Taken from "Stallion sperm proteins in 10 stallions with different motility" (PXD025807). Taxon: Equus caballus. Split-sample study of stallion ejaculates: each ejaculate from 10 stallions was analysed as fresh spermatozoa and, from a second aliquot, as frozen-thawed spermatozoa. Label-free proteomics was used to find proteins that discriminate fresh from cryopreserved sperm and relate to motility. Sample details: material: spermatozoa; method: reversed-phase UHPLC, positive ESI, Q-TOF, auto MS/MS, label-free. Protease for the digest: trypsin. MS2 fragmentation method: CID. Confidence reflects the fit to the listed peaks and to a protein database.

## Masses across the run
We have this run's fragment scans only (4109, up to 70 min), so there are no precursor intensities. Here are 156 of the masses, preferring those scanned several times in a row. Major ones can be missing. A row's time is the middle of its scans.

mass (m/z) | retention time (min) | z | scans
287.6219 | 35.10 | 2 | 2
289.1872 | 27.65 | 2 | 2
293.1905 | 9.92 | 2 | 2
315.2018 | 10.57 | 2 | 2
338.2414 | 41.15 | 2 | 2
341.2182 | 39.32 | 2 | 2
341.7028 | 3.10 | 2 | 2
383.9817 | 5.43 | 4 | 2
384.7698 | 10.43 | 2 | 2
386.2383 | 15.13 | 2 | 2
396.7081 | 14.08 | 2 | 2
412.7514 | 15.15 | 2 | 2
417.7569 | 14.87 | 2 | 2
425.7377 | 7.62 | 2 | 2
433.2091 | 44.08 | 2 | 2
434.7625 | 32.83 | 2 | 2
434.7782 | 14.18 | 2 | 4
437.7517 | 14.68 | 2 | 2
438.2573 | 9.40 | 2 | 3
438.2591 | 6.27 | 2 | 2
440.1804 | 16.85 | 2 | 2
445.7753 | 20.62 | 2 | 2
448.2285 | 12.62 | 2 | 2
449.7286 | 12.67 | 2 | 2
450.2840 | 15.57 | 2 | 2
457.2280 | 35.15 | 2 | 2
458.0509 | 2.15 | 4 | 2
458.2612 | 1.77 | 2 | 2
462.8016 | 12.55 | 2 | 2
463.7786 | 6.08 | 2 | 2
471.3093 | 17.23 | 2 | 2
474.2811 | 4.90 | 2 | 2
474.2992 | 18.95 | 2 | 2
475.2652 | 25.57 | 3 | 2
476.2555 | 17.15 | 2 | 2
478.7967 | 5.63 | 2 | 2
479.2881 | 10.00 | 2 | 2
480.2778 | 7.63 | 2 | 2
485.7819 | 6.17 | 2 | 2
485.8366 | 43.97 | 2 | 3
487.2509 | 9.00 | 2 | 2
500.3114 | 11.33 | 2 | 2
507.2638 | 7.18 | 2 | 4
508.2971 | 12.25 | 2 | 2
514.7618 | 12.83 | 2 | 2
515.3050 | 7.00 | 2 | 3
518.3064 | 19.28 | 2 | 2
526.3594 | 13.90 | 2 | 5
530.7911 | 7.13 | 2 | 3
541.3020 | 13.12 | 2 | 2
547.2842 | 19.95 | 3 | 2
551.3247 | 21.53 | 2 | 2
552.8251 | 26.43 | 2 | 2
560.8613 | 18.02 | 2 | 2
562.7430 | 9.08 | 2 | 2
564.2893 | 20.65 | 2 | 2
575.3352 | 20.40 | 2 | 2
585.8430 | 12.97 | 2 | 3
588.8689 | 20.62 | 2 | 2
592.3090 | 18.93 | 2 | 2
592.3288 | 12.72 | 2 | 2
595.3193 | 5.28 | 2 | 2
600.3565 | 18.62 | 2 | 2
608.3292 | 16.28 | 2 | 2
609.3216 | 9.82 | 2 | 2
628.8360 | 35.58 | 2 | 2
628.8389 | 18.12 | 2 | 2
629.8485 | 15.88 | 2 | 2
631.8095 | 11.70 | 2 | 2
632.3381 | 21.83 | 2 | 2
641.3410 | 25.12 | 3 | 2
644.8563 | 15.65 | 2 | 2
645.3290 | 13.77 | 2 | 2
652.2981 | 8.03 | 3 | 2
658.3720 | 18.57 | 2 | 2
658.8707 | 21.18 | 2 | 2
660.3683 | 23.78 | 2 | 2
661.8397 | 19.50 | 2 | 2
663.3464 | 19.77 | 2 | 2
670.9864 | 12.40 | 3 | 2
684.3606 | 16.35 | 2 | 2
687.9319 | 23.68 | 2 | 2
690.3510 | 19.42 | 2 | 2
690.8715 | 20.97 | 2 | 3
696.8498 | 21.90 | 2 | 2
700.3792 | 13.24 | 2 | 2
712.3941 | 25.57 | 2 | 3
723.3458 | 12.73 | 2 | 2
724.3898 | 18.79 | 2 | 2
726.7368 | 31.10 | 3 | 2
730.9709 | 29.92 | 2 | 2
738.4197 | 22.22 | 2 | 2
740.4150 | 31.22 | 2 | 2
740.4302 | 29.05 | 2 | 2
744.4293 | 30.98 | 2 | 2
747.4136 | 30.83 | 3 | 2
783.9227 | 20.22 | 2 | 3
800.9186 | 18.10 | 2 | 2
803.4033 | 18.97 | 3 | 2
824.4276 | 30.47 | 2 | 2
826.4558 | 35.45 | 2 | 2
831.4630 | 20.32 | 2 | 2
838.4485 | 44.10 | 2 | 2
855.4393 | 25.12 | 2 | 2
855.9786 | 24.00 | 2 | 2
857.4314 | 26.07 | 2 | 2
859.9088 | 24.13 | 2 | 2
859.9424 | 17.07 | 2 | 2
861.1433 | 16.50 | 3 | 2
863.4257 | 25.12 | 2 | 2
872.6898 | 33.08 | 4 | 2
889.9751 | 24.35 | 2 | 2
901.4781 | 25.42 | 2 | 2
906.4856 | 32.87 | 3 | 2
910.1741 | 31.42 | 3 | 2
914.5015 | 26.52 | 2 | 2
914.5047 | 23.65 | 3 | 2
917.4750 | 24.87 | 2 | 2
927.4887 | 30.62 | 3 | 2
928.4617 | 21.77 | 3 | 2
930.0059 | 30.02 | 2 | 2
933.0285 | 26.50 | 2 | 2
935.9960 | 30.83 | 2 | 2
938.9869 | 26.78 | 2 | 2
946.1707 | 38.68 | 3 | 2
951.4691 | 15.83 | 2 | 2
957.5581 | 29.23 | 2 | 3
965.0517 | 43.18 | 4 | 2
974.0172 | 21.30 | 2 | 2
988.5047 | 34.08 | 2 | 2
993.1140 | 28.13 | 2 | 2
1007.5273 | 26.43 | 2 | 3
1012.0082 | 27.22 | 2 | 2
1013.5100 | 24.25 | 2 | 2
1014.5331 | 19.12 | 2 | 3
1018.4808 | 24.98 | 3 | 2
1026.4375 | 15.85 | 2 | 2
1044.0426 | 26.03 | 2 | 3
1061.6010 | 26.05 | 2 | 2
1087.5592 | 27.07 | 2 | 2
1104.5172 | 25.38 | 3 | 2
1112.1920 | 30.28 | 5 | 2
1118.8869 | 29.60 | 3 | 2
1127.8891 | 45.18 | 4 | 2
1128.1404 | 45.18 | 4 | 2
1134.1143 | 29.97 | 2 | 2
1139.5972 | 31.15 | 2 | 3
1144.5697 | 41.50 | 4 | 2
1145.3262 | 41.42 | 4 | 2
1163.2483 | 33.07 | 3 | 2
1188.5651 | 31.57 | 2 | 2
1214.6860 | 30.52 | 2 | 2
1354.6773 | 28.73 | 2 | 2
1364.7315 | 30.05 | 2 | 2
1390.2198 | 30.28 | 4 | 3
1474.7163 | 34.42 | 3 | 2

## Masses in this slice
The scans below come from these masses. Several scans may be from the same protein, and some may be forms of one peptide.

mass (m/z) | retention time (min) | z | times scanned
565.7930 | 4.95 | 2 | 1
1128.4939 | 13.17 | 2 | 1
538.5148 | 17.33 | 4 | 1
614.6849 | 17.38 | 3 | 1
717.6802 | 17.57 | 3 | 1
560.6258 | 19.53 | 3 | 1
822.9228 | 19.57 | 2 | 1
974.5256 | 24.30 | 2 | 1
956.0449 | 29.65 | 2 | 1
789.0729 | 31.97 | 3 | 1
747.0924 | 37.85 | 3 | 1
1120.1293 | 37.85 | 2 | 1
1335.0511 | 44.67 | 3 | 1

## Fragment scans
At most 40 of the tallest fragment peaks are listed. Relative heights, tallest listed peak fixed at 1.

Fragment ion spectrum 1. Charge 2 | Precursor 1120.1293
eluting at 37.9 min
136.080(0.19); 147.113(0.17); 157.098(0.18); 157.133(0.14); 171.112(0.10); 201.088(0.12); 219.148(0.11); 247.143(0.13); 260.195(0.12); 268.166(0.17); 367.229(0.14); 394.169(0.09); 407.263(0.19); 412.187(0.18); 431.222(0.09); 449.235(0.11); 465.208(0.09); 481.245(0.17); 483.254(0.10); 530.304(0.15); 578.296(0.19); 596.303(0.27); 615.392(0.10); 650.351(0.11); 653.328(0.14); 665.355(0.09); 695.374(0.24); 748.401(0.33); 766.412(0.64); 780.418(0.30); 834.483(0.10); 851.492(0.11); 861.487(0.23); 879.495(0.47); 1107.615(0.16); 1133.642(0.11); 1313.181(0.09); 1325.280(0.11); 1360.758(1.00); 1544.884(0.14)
Ions assigned: 147.113: y1, 260.195: y2, 407.263: y3, 1107.615: y10, 1360.758: y13, 1544.884: y15, 449.235: b4, 596.303: b5, 695.374: b6, 766.412: b7, 879.495: b8, 268.166: b3-H2O, 431.222: b4-H2O, 578.296: b5-H2O, 748.401: b7-H2O, 861.487: b8-H2O, 157.133: a2, 851.492: a8, 157.098: internal GV, 171.112: internal VA, 219.148: internal FV-CO, 247.143: internal FV, 367.229: internal LPGV, 412.187: internal TYF, 481.245: internal YFVA
Call: ALTYFVALPGVGVSMLNVFLK
Reliability: 0.90
Source protein: Cytochrome c oxidase subunit (COX6A1, F6RVC7)

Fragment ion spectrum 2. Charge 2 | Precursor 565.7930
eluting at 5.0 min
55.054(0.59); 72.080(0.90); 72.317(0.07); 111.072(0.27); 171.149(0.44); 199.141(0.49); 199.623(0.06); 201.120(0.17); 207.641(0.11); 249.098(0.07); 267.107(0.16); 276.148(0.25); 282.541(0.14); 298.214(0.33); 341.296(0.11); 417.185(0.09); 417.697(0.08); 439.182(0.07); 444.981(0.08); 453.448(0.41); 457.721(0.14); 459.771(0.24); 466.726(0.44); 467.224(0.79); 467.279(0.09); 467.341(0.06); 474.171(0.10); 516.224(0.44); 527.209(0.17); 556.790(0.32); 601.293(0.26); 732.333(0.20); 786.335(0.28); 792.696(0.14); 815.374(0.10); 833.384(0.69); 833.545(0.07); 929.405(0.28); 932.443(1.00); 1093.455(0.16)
Ions assigned: 601.293: y5, 732.333: y6, 833.384: y7, 932.443: y8, 466.726: y8++, 199.141: b2, 298.214: b3, 815.374: y7-H2O, 457.721: y8-H2O++, 171.149: a2, 556.790: prec-H2O++, 249.098: internal EH-H2O, 267.107: internal EH, 72.080: immonium V
Call: VVVTMEHSTK
Reliability: 0.90
Source protein: 3-oxoacid CoA-transferase (OXCT2, A0A9L0S1J1)

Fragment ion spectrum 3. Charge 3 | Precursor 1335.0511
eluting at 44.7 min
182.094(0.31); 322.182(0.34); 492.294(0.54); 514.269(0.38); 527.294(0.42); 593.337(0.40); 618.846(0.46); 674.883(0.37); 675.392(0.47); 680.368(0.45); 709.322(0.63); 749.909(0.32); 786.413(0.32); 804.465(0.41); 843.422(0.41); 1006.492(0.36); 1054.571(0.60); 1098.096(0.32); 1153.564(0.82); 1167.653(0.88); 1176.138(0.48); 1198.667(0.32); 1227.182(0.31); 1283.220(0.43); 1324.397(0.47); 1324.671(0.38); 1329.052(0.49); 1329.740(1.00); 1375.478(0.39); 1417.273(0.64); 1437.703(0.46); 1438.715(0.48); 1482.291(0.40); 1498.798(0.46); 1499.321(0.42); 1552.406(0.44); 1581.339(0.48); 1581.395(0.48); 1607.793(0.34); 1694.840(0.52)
Ions assigned: 322.182: y2, 492.294: y4, 593.337: y5, 680.368: y6, 843.422: y7, 1006.492: y8, 1153.564: y9, 1437.703: y12, 1607.793: y14, 1694.840: y15, 1054.571: b9, 1167.653: b10, 1498.798: b13, 749.909: b13++, 1198.667: b21++, 1227.182: b22++, 1499.321: b27++, 618.846: b11-H2O++, 675.392: b12-H2O++, 1417.273: b26-NH3++, 1329.052: prec-H2O+++, 1438.715: y12 isotope
Call: APN[+0.9840]YRQPIIISIMLQLSQQLSGINAVFYYSTGIFR
Reliability: 0.50
Also possible: APNYRQ[+0.9840]PIIISIMLQLSQQLSGINAVFYYSTGIFR (confidence 0.30); another sequence or form (confidence 0.20)
Source protein: Solute carrier family 2, facilitated glucose transporter member 3 (SLC2A3, A0A9L0RYT5), if the peptide is right

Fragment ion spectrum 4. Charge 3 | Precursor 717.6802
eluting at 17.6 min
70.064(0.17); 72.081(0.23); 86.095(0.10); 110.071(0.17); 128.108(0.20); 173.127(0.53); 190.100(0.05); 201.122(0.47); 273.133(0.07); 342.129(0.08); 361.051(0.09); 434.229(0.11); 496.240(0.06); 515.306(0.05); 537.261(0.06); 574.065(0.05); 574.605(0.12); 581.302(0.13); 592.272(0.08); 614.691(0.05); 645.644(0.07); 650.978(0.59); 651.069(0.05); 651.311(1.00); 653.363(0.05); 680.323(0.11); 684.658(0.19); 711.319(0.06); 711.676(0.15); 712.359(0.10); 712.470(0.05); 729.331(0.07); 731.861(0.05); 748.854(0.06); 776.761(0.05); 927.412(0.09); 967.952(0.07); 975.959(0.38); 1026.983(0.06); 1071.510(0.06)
Ions assigned: 434.229: y4, 581.302: y5, 680.323: y11++, 748.854: y12++, 975.959: y16++, 650.978: y16+++, 684.658: y17+++, 201.122: b2, 651.311: b11-H2O++, 173.127: a2, 711.676: prec-H2O+++, 342.129: internal PDE, 592.272: internal PDELH, 729.331: internal PDELHH, 70.064: immonium P, 72.081: immonium V, 86.095: immonium L/I, 110.071: immonium H
Call: VTPDELHHYVQNHFTSAR
Reliability: 0.90
Source protein: Cytochrome b-c1 complex subunit 2, mitochondrial (K9K4B9)

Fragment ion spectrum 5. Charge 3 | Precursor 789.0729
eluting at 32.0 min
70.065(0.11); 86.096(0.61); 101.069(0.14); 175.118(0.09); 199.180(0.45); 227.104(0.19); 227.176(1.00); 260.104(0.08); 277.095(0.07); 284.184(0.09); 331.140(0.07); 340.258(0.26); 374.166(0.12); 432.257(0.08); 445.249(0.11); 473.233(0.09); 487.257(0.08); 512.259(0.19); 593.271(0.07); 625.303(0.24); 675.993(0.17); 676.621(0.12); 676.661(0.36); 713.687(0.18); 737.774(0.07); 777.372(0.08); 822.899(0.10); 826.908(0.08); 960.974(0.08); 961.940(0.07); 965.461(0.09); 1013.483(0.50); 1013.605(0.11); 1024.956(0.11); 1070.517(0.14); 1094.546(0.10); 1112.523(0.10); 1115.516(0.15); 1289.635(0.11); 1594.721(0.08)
Ions assigned: 175.118: y1, 432.257: y3, 512.259: y8++, 1094.546: y9, 777.372: y13++, 826.908: y14++, 1013.483: y17++, 675.993: y17+++, 713.687: y18+++, 227.176: b2, 340.258: b3, 199.180: a2, 227.104: internal PE, 260.104: internal VC[+57.0215], 487.257: internal IPEF, 70.065: immonium P, 86.096: immonium L/I
Call: LIIPEFVC[+57.0215]ALDASDEFLKER
Reliability: 0.90
Source protein: Adenylate kinase 7 (AK7, A0A5F5PQX6)

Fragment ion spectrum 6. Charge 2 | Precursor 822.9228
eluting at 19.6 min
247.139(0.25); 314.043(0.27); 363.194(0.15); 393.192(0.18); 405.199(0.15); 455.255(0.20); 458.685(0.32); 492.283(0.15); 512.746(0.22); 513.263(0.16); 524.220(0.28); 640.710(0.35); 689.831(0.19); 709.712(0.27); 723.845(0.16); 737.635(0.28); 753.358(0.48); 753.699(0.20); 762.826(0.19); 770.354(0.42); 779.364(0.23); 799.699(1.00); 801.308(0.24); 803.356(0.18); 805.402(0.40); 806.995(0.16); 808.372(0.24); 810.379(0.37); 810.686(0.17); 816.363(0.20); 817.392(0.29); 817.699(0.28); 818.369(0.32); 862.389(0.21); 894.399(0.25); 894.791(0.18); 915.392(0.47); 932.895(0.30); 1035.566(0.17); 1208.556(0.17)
Ions assigned: 915.392: b8-NH3
Call: YFQDGHIAILSQPR
Reliability: 0.60
Also possible: another sequence or form (confidence 0.40)
Source protein: 3-oxoacid CoA-transferase (OXCT2, A0A9L0S1J1), if the peptide is right

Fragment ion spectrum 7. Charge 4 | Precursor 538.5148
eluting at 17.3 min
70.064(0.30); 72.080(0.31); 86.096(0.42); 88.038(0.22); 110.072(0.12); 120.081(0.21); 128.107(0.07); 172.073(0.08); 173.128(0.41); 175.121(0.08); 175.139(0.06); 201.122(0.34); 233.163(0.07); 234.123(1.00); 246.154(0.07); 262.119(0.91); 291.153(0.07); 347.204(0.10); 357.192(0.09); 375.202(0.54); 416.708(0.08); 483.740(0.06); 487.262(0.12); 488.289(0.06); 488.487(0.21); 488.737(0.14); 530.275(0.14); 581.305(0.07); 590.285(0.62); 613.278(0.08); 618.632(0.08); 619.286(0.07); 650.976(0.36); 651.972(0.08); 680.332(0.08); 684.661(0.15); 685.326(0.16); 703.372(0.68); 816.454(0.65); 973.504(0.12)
The same neutral mass as scan 4, in a different charge state and at about the same time. Recurring here: scan 4's b2, y5, y11++, y16+++ and y17+++.
Ions assigned: 175.121: y1, 246.154: y2, 581.305: y5, 291.153: y5++, 416.708: y7++, 530.275: y9++, 680.332: y11++, 618.632: y15+++, 650.976: y16+++, 488.487: y16++++, 684.661: y17+++, 201.122: b2, 173.128: a2, 70.064: immonium P, 72.080: immonium V, 86.096: immonium L/I, 88.038: immonium D, 110.072: immonium H, 120.081: immonium F, 488.737: y16++++ isotope
Call: VTPDELHHYVQNHFTSAR
Reliability: 0.99
Source protein: Cytochrome b-c1 complex subunit 2, mitochondrial (K9K4B9)
Apparently also in the isolation window: NFLINETAR, charge 2, m/z 539.29; its peaks: 262.119: b2, 347.204: y3, 375.202: b3, 488.289: b4, 703.372: y6, 816.454: y7

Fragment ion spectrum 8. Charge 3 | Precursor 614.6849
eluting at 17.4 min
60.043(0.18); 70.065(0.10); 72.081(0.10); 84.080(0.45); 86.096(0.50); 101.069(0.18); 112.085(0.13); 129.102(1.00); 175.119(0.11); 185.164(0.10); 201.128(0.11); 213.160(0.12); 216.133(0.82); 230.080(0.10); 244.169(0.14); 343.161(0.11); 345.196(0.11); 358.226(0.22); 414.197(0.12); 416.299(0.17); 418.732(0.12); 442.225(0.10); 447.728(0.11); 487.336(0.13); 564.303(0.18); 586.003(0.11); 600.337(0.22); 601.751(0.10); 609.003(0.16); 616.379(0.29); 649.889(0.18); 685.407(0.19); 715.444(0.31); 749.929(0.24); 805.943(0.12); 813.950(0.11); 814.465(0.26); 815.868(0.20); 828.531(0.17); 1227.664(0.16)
Ions assigned: no assignments
Call: unidentified

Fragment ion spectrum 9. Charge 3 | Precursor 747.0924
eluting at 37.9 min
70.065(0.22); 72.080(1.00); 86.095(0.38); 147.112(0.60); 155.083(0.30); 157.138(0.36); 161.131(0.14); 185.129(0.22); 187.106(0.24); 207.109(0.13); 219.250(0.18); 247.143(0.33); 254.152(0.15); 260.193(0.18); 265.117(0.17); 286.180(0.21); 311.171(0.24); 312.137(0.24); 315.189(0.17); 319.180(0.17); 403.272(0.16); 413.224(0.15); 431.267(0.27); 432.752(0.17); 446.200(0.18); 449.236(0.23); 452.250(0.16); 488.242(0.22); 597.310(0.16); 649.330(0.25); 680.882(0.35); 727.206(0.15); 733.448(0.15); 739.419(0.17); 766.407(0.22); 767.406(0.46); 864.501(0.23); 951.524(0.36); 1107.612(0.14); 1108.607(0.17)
Same neutral mass as scan 1, at another charge and at about the same time. Recurring here: that scan's b4, b7, y1, y2 and y10.
Ions assigned: 147.112: y1, 260.193: y2, 733.448: y6, 864.501: y7, 432.752: y7++, 951.524: y8, 1107.612: y10, 680.882: y13++, 185.129: b2, 286.180: b3, 449.236: b4, 766.407: b7, 187.106: internal VS, 247.143: internal FV, 265.117: internal TY, 311.171: internal PGVG, 446.200: internal SMLN, 70.065: immonium P, 72.080: immonium V, 86.095: immonium L/I, 1108.607: y10 isotope
Call: ALTYFVALPGVGVSMLNVFLK
Reliability: 0.99
Source protein: Cytochrome c oxidase subunit (COX6A1, F6RVC7)

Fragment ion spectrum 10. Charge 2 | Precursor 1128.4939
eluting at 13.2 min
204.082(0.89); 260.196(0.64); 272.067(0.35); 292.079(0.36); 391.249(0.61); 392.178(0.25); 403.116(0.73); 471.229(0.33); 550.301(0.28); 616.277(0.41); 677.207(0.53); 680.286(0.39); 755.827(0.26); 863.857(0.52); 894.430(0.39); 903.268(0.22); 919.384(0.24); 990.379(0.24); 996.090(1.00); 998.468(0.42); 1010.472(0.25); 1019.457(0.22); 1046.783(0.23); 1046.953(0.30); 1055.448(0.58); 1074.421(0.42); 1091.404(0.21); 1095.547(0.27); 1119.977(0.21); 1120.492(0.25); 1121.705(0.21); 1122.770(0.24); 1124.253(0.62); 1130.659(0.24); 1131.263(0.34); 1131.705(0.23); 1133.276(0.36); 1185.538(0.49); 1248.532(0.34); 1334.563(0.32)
Ions assigned: 260.196: y2, 894.430: y7, 616.277: b5, 1019.457: b9, 1120.492: b10, 1248.532: b11, 1055.448: b18++, 990.379: b17-NH3++, 1046.953: b18-NH3++, 1119.977: prec-NH3++
Call: C[+57.0215]LRGEGVC[+57.0215]STQNSQQC[+57.0215]MLK
Reliability: 0.90
Source protein: Acrosomal vesicle protein 1 (ACRV1, A0A3Q2I040)

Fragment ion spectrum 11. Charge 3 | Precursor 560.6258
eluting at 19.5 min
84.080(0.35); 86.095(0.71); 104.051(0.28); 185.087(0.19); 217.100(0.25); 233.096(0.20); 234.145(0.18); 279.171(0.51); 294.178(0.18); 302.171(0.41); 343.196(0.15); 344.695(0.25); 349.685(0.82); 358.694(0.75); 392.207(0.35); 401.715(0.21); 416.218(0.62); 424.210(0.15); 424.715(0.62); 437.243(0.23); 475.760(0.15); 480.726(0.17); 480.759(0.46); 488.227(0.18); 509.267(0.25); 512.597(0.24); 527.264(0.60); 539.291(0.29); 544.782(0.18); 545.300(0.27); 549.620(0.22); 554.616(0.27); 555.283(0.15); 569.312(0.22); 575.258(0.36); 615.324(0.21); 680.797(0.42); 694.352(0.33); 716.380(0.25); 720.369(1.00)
Ions assigned: 234.145: y2, 720.369: y7, 716.380: b7, 358.694: b7++, 424.210: b8++, 480.759: b9++, 509.267: b10++, 544.782: b11++, 349.685: b7-H2O++, 554.616: prec-H2O+++, 84.080: immonium K-NH3, 86.095: immonium L/I, 104.051: immonium M
Call: GGHIHLTMLGAMQVSK
Reliability: 0.90
Source protein: 3-oxoacid CoA-transferase (OXCT2, A0A9L0S1J1)

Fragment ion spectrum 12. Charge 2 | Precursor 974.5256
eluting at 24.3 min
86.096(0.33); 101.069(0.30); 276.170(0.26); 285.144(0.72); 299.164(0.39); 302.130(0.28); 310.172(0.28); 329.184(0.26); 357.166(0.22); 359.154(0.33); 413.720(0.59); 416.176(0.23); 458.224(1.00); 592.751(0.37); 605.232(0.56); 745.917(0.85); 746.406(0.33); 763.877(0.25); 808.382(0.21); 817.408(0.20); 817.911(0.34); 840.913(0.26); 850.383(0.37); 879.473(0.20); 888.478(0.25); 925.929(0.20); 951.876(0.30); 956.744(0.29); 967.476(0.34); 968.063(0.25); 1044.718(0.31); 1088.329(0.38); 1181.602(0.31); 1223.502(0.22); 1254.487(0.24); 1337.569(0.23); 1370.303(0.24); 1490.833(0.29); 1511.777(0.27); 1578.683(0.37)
Ions assigned: 1181.602: y10, 1490.833: y13, 745.917: y13++, 302.130: b3, 359.154: b4, 458.224: b5, 86.096: immonium L/I, 101.069: immonium Q
Call: TEAGVPLVEVQDPIEVPR
Reliability: 0.45
Also possible: LIARYAARLAAEAGNMTR (confidence 0.05); another sequence or form (confidence 0.50)
Source protein: Coiled-coil domain containing 116 (CCDC116, F6ZJI0), if the peptide is right

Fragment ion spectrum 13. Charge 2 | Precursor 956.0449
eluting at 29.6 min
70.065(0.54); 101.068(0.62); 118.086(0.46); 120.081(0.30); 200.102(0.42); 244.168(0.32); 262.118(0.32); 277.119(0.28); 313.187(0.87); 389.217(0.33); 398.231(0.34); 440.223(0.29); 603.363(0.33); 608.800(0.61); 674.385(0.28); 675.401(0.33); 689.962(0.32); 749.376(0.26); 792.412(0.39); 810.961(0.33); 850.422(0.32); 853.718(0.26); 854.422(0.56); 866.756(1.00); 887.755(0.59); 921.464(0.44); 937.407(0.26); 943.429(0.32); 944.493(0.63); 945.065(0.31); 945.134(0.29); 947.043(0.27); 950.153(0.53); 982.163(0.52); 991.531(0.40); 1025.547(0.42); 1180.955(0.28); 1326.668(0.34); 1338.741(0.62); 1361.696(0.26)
Ions assigned: 603.363: y5, 1338.741: y12, 200.102: b2, 313.187: b3, 674.385: b6, 1025.547: b9, 947.043: prec-H2O++, 389.217: internal QLF, 70.065: immonium P, 120.081: immonium F
Call: AQLFLTVHDAVLFALPR
Reliability: 0.90
Source protein: Solute carrier family 26 member 8 (SLC26A8, F7CWT6)

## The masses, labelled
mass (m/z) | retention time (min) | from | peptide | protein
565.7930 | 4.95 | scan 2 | VVVTMEHSTK | OXCT2
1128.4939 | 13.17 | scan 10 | C[+57.0215]LRGEGVC[+57.0215]STQNSQQC[+57.0215]MLK | ACRV1
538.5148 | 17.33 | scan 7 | VTPDELHHYVQNHFTSAR | Cytochrome b-c1 complex subunit 2, mitochondrial (K9K4B9)
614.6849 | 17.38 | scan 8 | no label | -
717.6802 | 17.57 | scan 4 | VTPDELHHYVQNHFTSAR | Cytochrome b-c1 complex subunit 2, mitochondrial (K9K4B9)
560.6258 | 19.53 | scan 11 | GGHIHLTMLGAMQVSK | OXCT2
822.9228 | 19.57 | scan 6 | YFQDGHIAILSQPR (uncertain) | OXCT2, if the peptide is right
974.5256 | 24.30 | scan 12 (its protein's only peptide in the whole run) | TEAGVPLVEVQDPIEVPR (only a guess) | CCDC116, if the peptide is right (rests on one peptide)
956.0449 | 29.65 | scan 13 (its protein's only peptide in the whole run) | AQLFLTVHDAVLFALPR | SLC26A8 (rests on one peptide)
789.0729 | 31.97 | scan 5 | LIIPEFVC[+57.0215]ALDASDEFLKER | AK7
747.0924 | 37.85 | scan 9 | ALTYFVALPGVGVSMLNVFLK | COX6A1
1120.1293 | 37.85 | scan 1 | ALTYFVALPGVGVSMLNVFLK | COX6A1
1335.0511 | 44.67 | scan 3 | APN[+0.9840]YRQPIIISIMLQLSQQLSGINAVFYYSTGIFR (uncertain) | SLC2A3, if the peptide is right

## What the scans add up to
- Scans 2 and 11: 2 peptides of 3-oxoacid CoA-transferase (OXCT2, A0A9L0S1J1). These scans cover residues 490-505 and 536-545 of its 656 residues. Scan 6 may belong here too.